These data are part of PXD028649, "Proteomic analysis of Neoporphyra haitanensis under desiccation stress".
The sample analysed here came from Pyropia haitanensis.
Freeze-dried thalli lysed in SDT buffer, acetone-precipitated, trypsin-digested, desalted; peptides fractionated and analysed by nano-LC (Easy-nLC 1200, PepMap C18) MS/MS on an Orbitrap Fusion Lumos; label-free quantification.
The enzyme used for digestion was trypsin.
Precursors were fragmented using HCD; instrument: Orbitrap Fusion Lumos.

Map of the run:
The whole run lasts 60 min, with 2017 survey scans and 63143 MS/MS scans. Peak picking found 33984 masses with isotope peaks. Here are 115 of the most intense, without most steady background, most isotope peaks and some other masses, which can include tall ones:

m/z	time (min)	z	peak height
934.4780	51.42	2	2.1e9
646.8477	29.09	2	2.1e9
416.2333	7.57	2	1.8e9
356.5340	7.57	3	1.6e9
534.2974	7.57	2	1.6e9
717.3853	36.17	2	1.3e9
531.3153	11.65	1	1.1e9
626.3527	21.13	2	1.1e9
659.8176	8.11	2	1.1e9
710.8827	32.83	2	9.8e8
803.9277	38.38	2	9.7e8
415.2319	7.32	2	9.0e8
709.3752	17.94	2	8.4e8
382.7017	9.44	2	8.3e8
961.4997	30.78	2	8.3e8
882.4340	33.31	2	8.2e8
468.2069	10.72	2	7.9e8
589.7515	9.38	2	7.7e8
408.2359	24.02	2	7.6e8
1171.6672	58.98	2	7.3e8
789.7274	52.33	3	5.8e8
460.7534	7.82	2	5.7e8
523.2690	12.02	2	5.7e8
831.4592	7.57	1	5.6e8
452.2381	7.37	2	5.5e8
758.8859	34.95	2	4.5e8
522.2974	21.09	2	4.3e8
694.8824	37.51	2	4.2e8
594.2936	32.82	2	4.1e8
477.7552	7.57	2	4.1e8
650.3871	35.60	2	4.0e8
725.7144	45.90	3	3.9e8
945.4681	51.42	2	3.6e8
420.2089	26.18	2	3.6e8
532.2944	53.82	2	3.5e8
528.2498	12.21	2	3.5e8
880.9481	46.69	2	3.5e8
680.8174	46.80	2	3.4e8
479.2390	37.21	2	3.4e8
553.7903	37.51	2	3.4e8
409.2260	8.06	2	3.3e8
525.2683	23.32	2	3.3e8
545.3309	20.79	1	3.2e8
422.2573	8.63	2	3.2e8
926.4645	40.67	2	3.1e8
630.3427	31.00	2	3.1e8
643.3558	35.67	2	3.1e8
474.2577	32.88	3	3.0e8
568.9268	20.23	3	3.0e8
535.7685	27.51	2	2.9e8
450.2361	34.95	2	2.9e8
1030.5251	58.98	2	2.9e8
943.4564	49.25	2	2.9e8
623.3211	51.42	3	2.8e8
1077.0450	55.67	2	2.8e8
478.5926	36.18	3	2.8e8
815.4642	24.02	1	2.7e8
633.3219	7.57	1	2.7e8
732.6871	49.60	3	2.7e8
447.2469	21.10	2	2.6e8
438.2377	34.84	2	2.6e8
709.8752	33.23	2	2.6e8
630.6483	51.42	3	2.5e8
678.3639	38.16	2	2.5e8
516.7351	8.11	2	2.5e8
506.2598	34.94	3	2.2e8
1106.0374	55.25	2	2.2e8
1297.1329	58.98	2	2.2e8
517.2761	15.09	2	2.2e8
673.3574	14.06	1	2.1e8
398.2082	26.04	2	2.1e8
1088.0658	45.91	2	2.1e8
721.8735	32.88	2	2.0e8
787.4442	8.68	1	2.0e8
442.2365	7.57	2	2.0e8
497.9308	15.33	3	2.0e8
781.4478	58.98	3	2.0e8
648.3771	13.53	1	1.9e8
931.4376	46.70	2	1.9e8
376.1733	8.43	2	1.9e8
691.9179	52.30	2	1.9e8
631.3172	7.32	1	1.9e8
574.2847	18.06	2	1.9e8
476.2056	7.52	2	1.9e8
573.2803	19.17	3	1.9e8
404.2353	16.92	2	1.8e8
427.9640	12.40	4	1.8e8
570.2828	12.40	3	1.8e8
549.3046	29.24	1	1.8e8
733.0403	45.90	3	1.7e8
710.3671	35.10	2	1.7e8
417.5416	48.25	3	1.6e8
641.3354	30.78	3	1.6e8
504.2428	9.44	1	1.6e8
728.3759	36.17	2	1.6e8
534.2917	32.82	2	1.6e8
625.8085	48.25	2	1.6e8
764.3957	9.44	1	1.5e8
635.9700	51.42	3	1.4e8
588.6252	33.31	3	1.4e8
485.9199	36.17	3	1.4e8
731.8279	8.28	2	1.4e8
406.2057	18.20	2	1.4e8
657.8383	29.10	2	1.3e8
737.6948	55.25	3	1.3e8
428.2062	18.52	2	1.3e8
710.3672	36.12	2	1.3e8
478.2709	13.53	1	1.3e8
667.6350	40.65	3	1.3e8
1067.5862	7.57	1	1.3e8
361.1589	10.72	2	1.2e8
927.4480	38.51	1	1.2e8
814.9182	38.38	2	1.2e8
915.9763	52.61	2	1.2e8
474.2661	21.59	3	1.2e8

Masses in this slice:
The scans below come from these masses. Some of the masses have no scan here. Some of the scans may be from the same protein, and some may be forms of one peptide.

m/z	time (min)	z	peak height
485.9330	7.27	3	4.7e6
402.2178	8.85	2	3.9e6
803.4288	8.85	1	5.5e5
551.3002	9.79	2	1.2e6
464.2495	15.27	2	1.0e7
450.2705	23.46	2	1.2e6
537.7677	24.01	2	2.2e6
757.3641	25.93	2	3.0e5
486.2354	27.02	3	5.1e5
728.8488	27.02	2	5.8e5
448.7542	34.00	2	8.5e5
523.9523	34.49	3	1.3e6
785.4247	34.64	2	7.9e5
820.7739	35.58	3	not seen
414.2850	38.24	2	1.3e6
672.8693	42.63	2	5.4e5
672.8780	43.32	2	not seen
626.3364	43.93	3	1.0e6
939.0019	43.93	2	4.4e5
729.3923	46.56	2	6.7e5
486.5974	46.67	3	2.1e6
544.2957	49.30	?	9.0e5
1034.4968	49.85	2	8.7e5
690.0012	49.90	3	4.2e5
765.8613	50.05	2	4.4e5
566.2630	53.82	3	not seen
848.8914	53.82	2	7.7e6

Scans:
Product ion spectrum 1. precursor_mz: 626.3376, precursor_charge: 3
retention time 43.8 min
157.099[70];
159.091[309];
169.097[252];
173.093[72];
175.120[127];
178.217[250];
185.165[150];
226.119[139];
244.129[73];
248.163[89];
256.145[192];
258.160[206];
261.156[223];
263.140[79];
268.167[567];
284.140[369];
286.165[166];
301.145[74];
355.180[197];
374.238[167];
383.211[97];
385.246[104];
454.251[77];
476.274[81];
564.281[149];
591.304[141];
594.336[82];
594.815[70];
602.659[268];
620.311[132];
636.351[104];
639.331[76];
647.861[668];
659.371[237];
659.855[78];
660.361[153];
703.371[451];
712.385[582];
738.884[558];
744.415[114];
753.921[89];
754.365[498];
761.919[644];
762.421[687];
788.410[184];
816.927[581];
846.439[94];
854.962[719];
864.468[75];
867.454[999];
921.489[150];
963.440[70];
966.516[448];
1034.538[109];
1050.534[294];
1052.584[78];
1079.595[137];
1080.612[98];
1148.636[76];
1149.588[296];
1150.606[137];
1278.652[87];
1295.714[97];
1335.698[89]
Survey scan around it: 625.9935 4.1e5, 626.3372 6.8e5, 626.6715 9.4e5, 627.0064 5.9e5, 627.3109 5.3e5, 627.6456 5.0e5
Assignment: APWVEPLRGPN[Deamidated]GLDLNK (0.80)
Source protein: Photosystem II CP43 reaction center protein (psbC, Q1XDD1, Pyropia yezoensis), if the peptide is right
Marked peaks: y15 2+ 854.96; y14 2+ M+1 762.42; y12 2+ 647.86; y14 2+ 761.92; y13 2+ 712.39; y13-H2O 2+ 703.37; imm W 159.09; y16 3+ 602.66; b2 169.10; y6 659.37; y2 261.16; b3 355.18; y3 374.24; internal PLRGPN[Deamidated] 636.35; internal PWV 383.21; y15-NH3 2+ 846.44; b4 454.25; y2-NH3 244.13

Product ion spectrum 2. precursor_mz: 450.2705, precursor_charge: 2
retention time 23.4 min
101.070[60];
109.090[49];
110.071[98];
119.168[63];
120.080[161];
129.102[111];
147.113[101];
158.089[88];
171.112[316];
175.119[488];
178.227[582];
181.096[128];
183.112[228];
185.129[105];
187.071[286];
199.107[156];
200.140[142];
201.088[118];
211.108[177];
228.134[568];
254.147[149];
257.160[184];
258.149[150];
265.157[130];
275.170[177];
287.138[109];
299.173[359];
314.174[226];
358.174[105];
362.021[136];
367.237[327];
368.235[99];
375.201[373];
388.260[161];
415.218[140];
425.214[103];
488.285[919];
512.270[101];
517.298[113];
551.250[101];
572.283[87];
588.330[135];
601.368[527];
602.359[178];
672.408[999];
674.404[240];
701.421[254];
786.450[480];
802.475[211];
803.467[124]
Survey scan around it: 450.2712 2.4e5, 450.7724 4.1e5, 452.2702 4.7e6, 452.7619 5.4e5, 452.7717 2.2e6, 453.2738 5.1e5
Assignment: LNALIAER (0.99)
Source protein: Uncharacterized protein (I4F81_009712, A0ACC3CAT4, Pyropia yezoensis)
Marked peaks: y6 672.41; y4 488.29; b2 228.13; y5 601.37; y1 175.12; y7 786.45; y3 375.20; b3 299.17; internal IAE 314.17; b2-NH3 211.11; a2 200.14; internal AE 201.09; y2-NH3 287.14; internal AL 185.13; y3-NH3 358.17

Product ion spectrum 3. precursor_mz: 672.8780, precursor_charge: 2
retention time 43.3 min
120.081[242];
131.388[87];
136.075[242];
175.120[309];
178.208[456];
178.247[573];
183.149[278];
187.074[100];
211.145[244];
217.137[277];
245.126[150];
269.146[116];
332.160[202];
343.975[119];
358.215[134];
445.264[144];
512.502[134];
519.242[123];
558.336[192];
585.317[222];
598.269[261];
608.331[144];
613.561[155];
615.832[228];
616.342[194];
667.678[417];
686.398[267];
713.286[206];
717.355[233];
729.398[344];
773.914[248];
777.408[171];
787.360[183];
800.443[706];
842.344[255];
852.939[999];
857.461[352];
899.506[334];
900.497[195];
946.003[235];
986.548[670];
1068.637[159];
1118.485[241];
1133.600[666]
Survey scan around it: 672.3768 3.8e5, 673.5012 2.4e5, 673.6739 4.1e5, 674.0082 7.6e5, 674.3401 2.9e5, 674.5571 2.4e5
Assignment: LPFSVNGALAQAR with an M+1 precursor (0.99)
Source protein: Uncharacterized protein (I4F81_009712, A0ACC3CAT4, Pyropia yezoensis)
Marked peaks: y8 800.44; y10 986.55; y11 1133.60; b9 899.51; y1 175.12; a2 183.15; y7 686.40; b2 211.15; imm F 120.08; y12 2+ 615.83; internal PFS 332.16; y5 558.34; b3 358.22

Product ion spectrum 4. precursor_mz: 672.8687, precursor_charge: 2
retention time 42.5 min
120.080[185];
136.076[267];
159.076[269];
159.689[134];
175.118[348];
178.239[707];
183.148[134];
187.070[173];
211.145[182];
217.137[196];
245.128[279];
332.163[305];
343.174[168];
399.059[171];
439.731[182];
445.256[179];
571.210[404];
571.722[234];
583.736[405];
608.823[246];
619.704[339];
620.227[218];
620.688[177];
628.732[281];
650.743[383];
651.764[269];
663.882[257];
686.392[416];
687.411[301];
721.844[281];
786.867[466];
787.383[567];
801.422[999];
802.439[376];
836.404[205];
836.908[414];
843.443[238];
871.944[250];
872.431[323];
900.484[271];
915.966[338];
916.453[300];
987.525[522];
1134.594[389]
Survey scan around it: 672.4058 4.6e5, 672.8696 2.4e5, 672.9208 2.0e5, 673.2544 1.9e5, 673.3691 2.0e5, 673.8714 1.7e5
Assignment: LPFSVN[Deamidated]GALAQAR (0.99)
Source protein: Uncharacterized protein (I4F81_009712, A0ACC3CAT4, Pyropia yezoensis)
Marked peaks: y8 801.42; y10 987.53; y7 686.39; y11 1134.59; y1 175.12; internal PFS 332.16; b9 900.48; imm F 120.08; b2 211.15; y4 445.26; a2 183.15

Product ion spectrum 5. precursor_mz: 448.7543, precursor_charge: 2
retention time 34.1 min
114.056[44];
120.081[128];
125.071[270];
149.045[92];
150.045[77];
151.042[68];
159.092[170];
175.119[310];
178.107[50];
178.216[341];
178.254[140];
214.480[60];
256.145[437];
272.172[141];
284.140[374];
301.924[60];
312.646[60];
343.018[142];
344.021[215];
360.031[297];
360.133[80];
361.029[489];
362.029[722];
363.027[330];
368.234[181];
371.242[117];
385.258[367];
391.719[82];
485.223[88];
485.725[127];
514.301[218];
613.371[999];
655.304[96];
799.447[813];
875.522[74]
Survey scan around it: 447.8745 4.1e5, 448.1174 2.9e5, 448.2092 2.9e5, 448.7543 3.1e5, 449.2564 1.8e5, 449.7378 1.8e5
Assignment: PWVEPLR (0.99)
Source protein: Photosystem II CP43 reaction center protein (psbC, Q1XDD1, Pyropia yezoensis)
Marked peaks: y5 613.37; y6 799.45; a2 256.15; b2 284.14; y3 385.26; y1 175.12; y4 514.30; y3-NH3 368.23; imm W 159.09; y6-NH3 2+ 391.72

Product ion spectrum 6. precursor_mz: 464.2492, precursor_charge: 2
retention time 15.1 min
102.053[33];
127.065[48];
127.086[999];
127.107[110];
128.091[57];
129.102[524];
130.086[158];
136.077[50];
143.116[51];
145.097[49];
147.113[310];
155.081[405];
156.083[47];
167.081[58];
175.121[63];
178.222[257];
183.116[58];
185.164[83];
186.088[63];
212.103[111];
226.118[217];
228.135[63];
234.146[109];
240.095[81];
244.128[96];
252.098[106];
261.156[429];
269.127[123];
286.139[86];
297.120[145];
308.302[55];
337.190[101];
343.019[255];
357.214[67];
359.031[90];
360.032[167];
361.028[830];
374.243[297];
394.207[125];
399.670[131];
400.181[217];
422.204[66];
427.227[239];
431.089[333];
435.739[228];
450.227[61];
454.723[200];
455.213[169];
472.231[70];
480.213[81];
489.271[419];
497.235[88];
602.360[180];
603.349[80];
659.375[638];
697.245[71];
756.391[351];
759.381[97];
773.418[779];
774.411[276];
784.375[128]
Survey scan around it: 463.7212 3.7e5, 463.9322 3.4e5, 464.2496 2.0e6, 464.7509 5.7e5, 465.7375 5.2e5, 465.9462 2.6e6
Assignment: GPNGLDLNK (0.99)
Source protein: Photosystem II CP43 reaction center protein (psbC, Q1XDD1, Pyropia yezoensis)
Marked peaks: a2 127.09; y7 773.42; y6 659.38; y1-H2O 129.10; y2 261.16; y4 489.27; b2 155.08; y7-NH3 756.39; y1 147.11; y3 374.24; y8-NH3 2+ 427.23; y8 2+ 435.74; y5 602.36; y1-NH3 130.09; b3 269.13; internal PN 212.10; b3-NH3 252.10; y2-NH3 244.13; internal PNGLD 497.24; internal GLD 286.14; y4-NH3 472.23; y3-NH3 357.21; b5-NH3 422.20; internal LN 228.14; a2 M+1 128.09; b2 M+1 156.08

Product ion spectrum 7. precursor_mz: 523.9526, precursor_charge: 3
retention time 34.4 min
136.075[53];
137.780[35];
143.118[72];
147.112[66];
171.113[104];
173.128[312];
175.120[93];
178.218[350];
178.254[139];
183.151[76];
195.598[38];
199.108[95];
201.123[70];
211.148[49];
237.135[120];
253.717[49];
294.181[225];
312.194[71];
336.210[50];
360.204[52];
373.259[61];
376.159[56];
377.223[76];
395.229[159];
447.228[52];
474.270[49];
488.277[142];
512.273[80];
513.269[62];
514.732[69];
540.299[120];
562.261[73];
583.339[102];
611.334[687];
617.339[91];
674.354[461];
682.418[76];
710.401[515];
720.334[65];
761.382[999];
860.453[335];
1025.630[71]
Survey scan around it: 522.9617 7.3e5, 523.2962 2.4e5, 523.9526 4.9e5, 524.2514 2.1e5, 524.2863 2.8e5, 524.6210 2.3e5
Assignment: HVVFGAVVSGEDVVR (0.99)
Source protein: Uncharacterized protein (I4F81_003251, A0ACC3BRW9, Pyropia yezoensis)
Marked peaks: y7 761.38; b6 611.33; b7 710.40; y6 674.35; y8 860.45; y4 488.28; b2 237.14; b5 540.30; internal AV 171.11; a6 583.34; y1 175.12; y5 617.34; internal AV-CO 143.12; y3 373.26; b3 336.21

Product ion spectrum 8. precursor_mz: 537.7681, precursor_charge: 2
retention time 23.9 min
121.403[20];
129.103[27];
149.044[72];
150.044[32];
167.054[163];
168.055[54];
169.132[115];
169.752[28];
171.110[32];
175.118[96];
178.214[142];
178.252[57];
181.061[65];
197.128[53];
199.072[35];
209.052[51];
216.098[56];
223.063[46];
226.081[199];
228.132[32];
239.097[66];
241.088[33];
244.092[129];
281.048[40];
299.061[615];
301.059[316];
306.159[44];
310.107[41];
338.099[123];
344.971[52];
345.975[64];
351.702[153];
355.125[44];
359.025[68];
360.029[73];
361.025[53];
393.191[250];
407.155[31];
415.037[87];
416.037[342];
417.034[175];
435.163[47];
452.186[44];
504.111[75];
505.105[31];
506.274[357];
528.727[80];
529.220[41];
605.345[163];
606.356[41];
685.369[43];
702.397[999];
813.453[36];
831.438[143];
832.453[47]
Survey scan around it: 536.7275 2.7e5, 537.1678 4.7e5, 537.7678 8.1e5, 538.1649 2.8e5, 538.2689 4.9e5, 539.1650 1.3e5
Assignment: ENEPVLSMR (0.99)
Source protein: Photosystem II CP43 reaction center protein (psbC, Q1XDD1, Pyropia yezoensis)
Marked peaks: y6 702.40; y4 506.27; y3 393.19; b2-H2O 226.08; y5 605.35; y6 2+ 351.70; y7 831.44; b2 244.09; internal PV-CO 169.13; y1 175.12; a2 216.10; internal PV 197.13; b3-H2O 355.13; y2 306.16; y6-NH3 685.37

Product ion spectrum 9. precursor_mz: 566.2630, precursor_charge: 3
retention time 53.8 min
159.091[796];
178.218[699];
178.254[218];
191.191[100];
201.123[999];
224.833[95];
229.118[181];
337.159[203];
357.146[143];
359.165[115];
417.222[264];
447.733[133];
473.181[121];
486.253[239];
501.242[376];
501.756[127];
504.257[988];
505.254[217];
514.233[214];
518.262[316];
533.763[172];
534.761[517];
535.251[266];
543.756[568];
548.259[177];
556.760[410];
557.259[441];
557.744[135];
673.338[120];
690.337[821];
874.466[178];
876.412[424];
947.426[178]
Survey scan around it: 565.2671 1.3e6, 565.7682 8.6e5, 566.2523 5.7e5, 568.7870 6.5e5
Assignment: DIESTGFAWWSGNAR (0.90)
Source protein: Photosystem II CP43 reaction center protein (psbC, Q1XDD1, Pyropia yezoensis)
Marked peaks: a2 201.12; y5 504.26; y6 690.34; imm W 159.09; y7 876.41; y4 417.22; y6-NH3 2+ 337.16; b2 229.12

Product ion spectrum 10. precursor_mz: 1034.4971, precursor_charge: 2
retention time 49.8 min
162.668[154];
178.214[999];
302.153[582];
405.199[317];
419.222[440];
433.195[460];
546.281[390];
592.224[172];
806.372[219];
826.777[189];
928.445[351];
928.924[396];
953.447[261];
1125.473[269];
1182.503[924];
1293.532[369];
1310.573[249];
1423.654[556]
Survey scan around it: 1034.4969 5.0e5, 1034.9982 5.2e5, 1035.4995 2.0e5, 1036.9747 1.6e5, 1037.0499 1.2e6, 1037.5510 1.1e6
Assignment: VIPGFMLQGGDFTNGDGTGGK (0.90)
Source protein: Uncharacterized protein (I4F81_003251, A0ACC3BRW9, Pyropia yezoensis)
Marked peaks: y13 1182.50; internal PGF 302.15; y15 1423.65; internal PGFM 433.20; y5 419.22; internal PGFML 546.28; y14-NH3 1293.53; y12 1125.47; y10 953.45; y14 1310.57; y9 806.37

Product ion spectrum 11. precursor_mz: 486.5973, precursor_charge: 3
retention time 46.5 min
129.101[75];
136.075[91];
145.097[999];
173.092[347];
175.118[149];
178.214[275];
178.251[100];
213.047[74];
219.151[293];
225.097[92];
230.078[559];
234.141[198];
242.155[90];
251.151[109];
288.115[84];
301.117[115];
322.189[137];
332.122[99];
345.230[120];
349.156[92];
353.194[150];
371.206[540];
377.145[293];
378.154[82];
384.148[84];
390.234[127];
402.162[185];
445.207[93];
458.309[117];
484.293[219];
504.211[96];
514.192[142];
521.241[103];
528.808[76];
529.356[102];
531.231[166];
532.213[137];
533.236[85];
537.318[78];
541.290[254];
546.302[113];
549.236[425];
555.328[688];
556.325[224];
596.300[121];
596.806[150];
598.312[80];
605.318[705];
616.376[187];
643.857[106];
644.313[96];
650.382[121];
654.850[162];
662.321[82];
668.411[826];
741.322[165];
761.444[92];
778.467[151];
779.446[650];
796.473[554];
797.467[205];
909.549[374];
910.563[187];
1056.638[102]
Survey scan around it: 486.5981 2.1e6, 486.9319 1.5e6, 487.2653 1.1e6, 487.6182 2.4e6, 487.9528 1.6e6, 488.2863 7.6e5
Assignment: TADNFLQLALHSK (0.99)
Source protein: Uncharacterized protein (I4F81_003251, A0ACC3BRW9, Pyropia yezoensis)
Marked peaks: a2 145.10; y6 668.41; y5 555.33; y7-NH3 779.45; internal DN 230.08; y7 796.47; y3 371.21; b5 549.24; y8 909.55; b2 173.09; internal DNF 377.15; y4 484.29; y2 234.14; b4 402.16; y7-H2O 778.47; y3-H2O 353.19; internal ALH 322.19; b5-NH3 532.21; internal ADN 301.12; internal LH 251.15; a5 521.24; y9 1056.64; b6-H2O 644.31; internal HS 225.10; b4-H2O 384.15; b3 288.12; b6 662.32; y5-H2O 537.32; y9 2+ 528.81; y1-H2O 129.10

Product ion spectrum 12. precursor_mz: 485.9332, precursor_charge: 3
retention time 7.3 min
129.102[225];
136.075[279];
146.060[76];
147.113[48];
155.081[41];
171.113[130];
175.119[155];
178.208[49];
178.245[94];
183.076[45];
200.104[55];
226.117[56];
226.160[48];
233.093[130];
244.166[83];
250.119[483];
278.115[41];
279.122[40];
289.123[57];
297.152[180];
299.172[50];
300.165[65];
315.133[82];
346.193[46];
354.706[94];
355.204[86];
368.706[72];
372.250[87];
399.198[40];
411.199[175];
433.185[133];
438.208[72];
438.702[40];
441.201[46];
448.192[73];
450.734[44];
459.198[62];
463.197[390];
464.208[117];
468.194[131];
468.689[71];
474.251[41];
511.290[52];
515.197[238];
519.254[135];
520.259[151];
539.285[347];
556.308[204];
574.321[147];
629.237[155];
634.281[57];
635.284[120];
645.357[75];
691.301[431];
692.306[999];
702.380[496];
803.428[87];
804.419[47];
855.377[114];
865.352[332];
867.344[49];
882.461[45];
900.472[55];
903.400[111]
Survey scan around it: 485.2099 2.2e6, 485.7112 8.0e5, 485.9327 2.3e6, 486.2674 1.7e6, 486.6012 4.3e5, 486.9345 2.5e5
Assignment: KIEANPTGASDKPK (0.99)
Source protein: Uncharacterized protein (I4F81_003251, A0ACC3BRW9, Pyropia yezoensis)
Marked peaks: y7 702.38; b5-NH3 539.29; y1-H2O 129.10; b5 556.31; y5 574.32; y8 803.43; y2 244.17; y6 645.36; b7-H2O 2+ 368.71; y9 900.47; y1 147.11; b9 882.46

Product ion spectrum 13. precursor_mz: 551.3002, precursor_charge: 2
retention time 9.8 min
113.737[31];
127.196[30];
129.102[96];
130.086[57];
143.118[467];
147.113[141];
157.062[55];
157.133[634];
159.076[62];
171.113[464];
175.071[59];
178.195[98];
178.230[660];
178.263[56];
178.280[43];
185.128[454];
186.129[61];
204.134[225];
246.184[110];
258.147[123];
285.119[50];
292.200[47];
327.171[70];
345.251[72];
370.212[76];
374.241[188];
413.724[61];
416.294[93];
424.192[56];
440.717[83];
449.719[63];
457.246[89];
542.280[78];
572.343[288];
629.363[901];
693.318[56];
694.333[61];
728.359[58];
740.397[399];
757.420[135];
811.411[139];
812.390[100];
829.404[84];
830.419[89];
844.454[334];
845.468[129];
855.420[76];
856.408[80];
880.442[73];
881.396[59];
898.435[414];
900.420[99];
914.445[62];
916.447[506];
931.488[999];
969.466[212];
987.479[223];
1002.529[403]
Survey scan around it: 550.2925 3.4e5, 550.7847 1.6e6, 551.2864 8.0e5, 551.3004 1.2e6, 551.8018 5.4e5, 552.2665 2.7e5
Assignment: VASSQGPTGLGK (0.99)
Source protein: Photosystem II CP43 reaction center protein (psbC, Q1XDD1, Pyropia yezoensis)
Marked peaks: y10 931.49; y7 629.36; a2 143.12; b2 171.11; y11 1002.53; y8-NH3 740.40; y9 844.45; y6 572.34; y2 204.13; y4 374.24; y1 147.11; y8 757.42; b3 258.15; y1-H2O 129.10; y10-H2O 2+ 457.25; y8-H2O 2+ 370.21; b4-H2O 327.17; internal AS 159.08; y9-H2O 2+ 413.72; internal SS 175.07; b8 728.36; y1-NH3 130.09; internal SS-H2O 157.06

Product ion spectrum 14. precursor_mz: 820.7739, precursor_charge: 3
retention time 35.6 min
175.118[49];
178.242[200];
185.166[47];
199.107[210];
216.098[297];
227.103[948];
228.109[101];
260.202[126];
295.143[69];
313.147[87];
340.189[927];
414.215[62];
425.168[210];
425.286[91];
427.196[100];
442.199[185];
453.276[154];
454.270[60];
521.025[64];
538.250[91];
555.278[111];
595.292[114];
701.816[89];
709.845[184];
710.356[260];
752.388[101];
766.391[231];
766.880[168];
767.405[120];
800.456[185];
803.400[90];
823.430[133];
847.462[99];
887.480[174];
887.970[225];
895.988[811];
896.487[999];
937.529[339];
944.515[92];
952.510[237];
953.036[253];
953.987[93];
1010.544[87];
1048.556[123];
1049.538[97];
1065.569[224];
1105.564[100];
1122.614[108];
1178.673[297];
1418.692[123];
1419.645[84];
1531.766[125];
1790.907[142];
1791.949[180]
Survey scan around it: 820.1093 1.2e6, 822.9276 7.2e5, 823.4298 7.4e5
Assignment: TNPEILPSQN[Deamidated]SVLQHNQANIIK with an M+1 precursor (0.50) or TNPEILPSQNSVLQHNQANIIK with an M+2 precursor (0.25) or TNPEILPSQ[Deamidated]NSVLQHNQANIIK with an M+1 precursor (0.10)
Source protein: Biotin carboxyl carrier protein of acetyl-CoA carboxylase (accB, M9PS05, Pyropia haitanensis)
Marked peaks (top candidate): y16 2+ 896.49; internal PEI 340.19; y8 937.53; y10 1178.67; b2 216.10; y17 2+ 953.04; y16-NH3 2+ 887.97; y9 1065.57; b4-NH3 425.17; b4 442.20; y7 800.46; y16 1791.95; y16-H2O 2+ 887.48; internal PEIL 453.28; y2 260.20; y9-NH3 1048.56; b5 555.28; y20 2+ 1122.61; y17-NH3 2+ 944.52; b5-NH3 538.25; b3 313.15; b3-H2O 295.14

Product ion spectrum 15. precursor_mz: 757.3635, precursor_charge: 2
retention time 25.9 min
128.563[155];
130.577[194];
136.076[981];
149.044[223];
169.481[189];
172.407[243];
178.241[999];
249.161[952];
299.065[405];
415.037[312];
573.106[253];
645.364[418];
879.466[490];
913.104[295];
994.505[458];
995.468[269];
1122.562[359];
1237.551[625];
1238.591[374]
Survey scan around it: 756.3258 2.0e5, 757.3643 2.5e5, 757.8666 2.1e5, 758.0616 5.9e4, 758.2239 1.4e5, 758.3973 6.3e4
Assignment: not identified

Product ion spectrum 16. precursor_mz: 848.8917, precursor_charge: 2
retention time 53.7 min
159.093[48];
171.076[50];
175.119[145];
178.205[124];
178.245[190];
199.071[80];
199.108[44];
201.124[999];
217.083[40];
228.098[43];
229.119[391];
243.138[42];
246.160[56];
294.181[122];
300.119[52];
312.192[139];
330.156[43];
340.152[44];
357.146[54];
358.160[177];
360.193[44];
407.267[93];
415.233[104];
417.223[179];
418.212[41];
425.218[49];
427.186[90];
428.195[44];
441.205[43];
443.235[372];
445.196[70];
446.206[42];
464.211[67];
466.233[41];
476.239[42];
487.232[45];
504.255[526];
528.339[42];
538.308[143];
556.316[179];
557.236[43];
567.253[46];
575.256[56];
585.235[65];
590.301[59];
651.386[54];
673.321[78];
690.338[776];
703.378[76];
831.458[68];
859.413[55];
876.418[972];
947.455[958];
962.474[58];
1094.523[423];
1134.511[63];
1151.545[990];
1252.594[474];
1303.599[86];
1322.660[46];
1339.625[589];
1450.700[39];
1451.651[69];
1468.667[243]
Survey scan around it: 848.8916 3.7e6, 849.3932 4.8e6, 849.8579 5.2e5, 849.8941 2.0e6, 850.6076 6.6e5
Same neutral mass as scan 9, in a different charge state and at about the same time. Shared peaks include scan 9's b2, y4, y5, y6 and y7.
Assignment: DIESTGFAWWSGNAR (0.99)
Source protein: Photosystem II CP43 reaction center protein (psbC, Q1XDD1, Pyropia yezoensis)
Marked peaks: a2 201.12; y10 1151.55; y7 876.42; y8 947.46; y6 690.34; y12 1339.63; y5 504.26; y11 1252.59; y9 1094.52; b2 229.12; y13 1468.67; y4 417.22; b3 358.16; y1 175.12; b4-H2O 427.19; internal ES-H2O 199.07; b4 445.20; y10-NH3 1134.51; y2 246.16; imm W 159.09; y5-NH3 487.23; b3-H2O 340.15; internal ES 217.08

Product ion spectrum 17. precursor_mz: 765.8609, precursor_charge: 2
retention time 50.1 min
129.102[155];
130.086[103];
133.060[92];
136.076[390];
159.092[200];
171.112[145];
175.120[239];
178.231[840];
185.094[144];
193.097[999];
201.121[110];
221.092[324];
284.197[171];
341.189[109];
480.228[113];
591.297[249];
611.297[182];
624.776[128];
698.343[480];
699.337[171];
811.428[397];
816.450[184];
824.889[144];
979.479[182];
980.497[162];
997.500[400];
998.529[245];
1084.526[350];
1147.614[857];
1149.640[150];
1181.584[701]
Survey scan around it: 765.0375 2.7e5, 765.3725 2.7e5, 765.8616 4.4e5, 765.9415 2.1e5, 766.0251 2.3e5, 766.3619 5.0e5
Assignment: GYEPSWLSETFSK (0.99)
Source protein: Uncharacterized protein (I4F81_009994, A0ACC3CCK6, Pyropia yezoensis)
Marked peaks: a2 193.10; y10 1181.58; y6 698.34; y8 997.50; y7 811.43; imm Y 136.08; y9 1084.53; b2 221.09; y10 2+ 591.30; imm W 159.09; y5 611.30; y8-H2O 979.48; y1-H2O 129.10; internal PS 185.09; y1-NH3 130.09

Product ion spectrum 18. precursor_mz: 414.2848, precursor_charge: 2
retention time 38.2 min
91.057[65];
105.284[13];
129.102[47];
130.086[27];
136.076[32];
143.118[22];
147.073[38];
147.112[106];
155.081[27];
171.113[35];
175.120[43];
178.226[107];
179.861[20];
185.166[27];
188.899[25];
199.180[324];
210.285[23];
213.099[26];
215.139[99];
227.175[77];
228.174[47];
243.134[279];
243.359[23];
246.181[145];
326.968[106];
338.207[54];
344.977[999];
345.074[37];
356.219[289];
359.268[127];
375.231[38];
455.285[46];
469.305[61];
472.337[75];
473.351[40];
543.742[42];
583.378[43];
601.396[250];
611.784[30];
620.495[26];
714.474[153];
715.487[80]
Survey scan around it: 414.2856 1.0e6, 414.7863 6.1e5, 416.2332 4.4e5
Assignment: IIEILVK (0.99)
Source protein: Biotin carboxyl carrier protein of acetyl-CoA carboxylase (accB, M9PS05, Pyropia haitanensis)
Marked peaks: a2 199.18; b3 356.22; y5 601.40; y6 714.47; y2 246.18; y3 359.27; y1 147.11; b2 227.18; b4 469.31; b3-H2O 338.21; y1-H2O 129.10; internal EILV 455.29; y5-H2O 583.38; y1-NH3 130.09

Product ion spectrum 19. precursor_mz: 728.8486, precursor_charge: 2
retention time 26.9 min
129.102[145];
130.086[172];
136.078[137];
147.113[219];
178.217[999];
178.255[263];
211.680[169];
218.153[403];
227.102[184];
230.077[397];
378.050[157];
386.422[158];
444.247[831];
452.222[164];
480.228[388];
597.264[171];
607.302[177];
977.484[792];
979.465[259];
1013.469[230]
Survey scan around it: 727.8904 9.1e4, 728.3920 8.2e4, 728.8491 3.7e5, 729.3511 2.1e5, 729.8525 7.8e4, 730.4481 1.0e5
Assignment: DNIHPSWYPEAK (0.99)
Source protein: Large ribosomal subunit protein bL31c (rpl31, M9PQY6, Pyropia haitanensis)
Marked peaks: y4 444.25; y8 977.48; y2 218.15; b2 230.08; b4 480.23; y1 147.11; internal PE 227.10; y5 607.30; y1-NH3 130.09; y1-H2O 129.10; imm Y 136.08

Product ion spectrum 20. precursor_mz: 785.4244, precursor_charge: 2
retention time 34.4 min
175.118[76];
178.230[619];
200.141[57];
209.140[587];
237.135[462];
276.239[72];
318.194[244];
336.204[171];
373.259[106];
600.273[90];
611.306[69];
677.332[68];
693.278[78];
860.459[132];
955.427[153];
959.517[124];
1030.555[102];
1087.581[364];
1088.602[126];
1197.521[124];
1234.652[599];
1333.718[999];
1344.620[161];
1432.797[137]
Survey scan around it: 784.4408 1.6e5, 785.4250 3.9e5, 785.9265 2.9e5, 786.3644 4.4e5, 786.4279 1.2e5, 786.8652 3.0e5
The same neutral mass as scan 7, at another charge and at about the same time. Recurring here: scan 7's b2, b3, y1, y3 and y8.
Assignment: HVVFGAVVSGEDVVR (0.99)
Source protein: Uncharacterized protein (I4F81_003251, A0ACC3BRW9, Pyropia yezoensis)
Marked peaks: y13 1333.72; y12 1234.65; a2 209.14; b2 237.14; y11 1087.58; b3-H2O 318.19; b3 336.20; y14 1432.80; y8 860.46; y9 959.52; y3 373.26; y10 1030.56; y1 175.12

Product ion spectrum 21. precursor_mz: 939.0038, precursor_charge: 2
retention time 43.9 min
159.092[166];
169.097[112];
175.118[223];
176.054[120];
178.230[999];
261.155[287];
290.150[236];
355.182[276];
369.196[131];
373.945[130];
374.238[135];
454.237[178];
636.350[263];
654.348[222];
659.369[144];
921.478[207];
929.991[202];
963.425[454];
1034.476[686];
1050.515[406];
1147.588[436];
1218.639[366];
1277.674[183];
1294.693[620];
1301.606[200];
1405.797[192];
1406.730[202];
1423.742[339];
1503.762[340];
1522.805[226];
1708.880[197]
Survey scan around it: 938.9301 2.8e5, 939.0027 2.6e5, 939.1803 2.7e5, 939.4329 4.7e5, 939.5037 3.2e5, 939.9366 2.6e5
Against scan 6, this peptide measures about 949.51 Da heavier. The peaks in common include scan 6's y2, y3 and y6. Shifted by that mass: scan 6's b3 to 1218.64 (b11 here).
Assignment: APWVEPLRGPN[Deamidated]GLDLNK (0.90)
Source protein: Photosystem II CP43 reaction center protein (psbC, Q1XDD1, Pyropia yezoensis)
Marked peaks: y12 1294.69; b11 1218.64; b14 1503.76; y13 1423.74; y2 261.16; b3 355.18; y14 1522.81; p-H2O 2+ 929.99; y13-NH3 1406.73; y15 1708.88; y12-NH3 1277.67; b4 454.24; imm W 159.09; y6 659.37; y3 374.24; b2 169.10

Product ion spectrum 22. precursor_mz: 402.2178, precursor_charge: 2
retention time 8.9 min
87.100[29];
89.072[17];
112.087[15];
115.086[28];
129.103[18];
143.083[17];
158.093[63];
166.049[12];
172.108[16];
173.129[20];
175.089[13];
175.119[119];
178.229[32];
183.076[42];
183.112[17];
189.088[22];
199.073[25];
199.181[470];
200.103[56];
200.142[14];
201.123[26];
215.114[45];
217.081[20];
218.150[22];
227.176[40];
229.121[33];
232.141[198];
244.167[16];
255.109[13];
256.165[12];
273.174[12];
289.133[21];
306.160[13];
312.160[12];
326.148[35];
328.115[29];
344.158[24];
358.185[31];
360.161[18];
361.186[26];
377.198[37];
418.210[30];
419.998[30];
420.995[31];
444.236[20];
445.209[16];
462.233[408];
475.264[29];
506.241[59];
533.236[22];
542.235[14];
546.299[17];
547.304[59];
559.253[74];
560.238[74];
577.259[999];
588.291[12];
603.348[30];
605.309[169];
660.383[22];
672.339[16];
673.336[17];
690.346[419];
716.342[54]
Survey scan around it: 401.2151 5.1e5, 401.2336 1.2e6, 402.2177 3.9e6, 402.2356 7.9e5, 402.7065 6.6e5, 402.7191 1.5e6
Assignment: IIDTEGR (0.99)
Source protein: Large ribosomal subunit protein bL31c (rpl31, M9PQY6, Pyropia haitanensis)
Marked peaks: y5 577.26; a2 199.18; y6 690.35; y4 462.23; y2 232.14; y1 175.12; y5-H2O 559.25; y5-NH3 560.24; y1-NH3 158.09; y2-NH3 215.11; b2 227.18; internal ID 229.12; y3 361.19; internal ID-CO 201.12; internal DT-H2O 199.07; y3-NH3 344.16; internal DT-CO 189.09; y5 2+ 289.13; internal DT 217.08; y4-NH3 445.21; y6-H2O 672.34; imm R-NH3 112.09

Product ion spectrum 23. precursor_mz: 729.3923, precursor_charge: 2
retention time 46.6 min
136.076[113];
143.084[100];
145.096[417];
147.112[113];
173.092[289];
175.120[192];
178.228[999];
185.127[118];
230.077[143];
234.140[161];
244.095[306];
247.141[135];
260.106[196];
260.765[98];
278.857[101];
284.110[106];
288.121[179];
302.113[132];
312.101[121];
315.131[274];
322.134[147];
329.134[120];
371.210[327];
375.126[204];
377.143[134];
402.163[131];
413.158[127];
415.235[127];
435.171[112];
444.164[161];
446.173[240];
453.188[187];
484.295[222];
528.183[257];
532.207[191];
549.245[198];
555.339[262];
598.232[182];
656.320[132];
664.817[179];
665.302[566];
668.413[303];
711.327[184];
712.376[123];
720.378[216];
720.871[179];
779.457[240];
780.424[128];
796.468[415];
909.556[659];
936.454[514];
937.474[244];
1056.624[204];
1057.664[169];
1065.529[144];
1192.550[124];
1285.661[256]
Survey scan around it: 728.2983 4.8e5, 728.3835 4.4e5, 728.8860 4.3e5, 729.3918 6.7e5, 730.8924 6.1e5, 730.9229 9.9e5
Same neutral mass as scan 11, at another charge and at about the same time. The peaks in common include scan 11's b4, y2, y3, y4, y6, y7, y8 and y9.
Assignment: TADNFLQLALHSK (0.99)
Source protein: Uncharacterized protein (I4F81_003251, A0ACC3BRW9, Pyropia yezoensis)
Marked peaks: y8 909.56; a2 145.10; y7 796.47; y3 371.21; y6 668.41; b2 173.09; y7-NH3 779.46; y4 484.30; p-H2O 2+ 720.38; y9 1056.62; b5-NH3 532.21; b3 288.12; p-NH3 2+ 720.87; y2 234.14; b4 402.16; y1 147.11

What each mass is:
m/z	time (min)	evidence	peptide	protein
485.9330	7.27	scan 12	KIEANPTGASDKPK	Uncharacterized protein (A0ACC3BRW9)
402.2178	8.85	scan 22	IIDTEGR	rpl31
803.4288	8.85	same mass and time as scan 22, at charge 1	IIDTEGR	rpl31
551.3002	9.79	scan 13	VASSQGPTGLGK	psbC
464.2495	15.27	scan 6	GPNGLDLNK	psbC
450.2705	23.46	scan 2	LNALIAER	Uncharacterized protein (A0ACC3CAT4)
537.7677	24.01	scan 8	ENEPVLSMR	psbC
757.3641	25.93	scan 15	unlabelled	-
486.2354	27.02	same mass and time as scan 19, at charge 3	DNIHPSWYPEAK	rpl31
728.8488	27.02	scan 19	DNIHPSWYPEAK	rpl31
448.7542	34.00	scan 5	PWVEPLR	psbC
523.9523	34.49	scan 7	HVVFGAVVSGEDVVR	Uncharacterized protein (A0ACC3BRW9)
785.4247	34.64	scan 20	HVVFGAVVSGEDVVR	Uncharacterized protein (A0ACC3BRW9)
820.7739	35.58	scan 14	TNPEILPSQN[Deamidated]SVLQHNQANIIK with an M+1 precursor (uncertain)	accB
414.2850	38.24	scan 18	IIEILVK	accB
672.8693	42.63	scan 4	LPFSVN[Deamidated]GALAQAR	Uncharacterized protein (A0ACC3CAT4)
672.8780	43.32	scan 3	LPFSVNGALAQAR with an M+1 precursor	Uncharacterized protein (A0ACC3CAT4)
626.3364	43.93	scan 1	APWVEPLRGPN[Deamidated]GLDLNK (uncertain)	psbC, if the peptide is right
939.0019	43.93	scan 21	APWVEPLRGPN[Deamidated]GLDLNK	psbC
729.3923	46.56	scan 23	TADNFLQLALHSK	Uncharacterized protein (A0ACC3BRW9)
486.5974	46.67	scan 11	TADNFLQLALHSK	Uncharacterized protein (A0ACC3BRW9)
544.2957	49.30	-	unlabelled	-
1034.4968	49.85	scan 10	VIPGFMLQGGDFTNGDGTGGK	Uncharacterized protein (A0ACC3BRW9)
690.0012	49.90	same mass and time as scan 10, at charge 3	VIPGFMLQGGDFTNGDGTGGK	Uncharacterized protein (A0ACC3BRW9)
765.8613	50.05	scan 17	GYEPSWLSETFSK	Uncharacterized protein (A0ACC3CCK6)
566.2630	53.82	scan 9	DIESTGFAWWSGNAR	psbC
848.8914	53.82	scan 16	DIESTGFAWWSGNAR	psbC

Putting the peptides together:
- Scans 2, 3 and 4: 2 peptides of Uncharacterized protein (I4F81_009712, A0ACC3CAT4, Pyropia yezoensis). These scans cover residues 217-224 and 386-398 of its 473 residues.
- Scans 5, 6, 8, 9, 13, 16 and 21: 6 peptides of Photosystem II CP43 reaction center protein (psbC, Q1XDD1, Pyropia yezoensis). These scans cover residues 42-56, 343-354, 378-394 and 477-485 of its 488 residues. Scan 1 may belong here too.
- Scans 7, 10, 11, 12, 20 and 23: 4 peptides of Uncharacterized protein (I4F81_003251, A0ACC3BRW9, Pyropia yezoensis). These scans cover residues 64-76, 88-108 and 158-186 of its 207 residues.
- Scans 14 and 18: 2 peptides of Biotin carboxyl carrier protein of acetyl-CoA carboxylase (accB, M9PS05, Pyropia haitanensis). These scans cover residues 41-62 and 135-141 of its 157 residues.
- Scans 19 and 22: 2 peptides of Large ribosomal subunit protein bL31c (rpl31, M9PQY6, Pyropia haitanensis). These scans cover residues 4-15 and 51-57 of its 70 residues.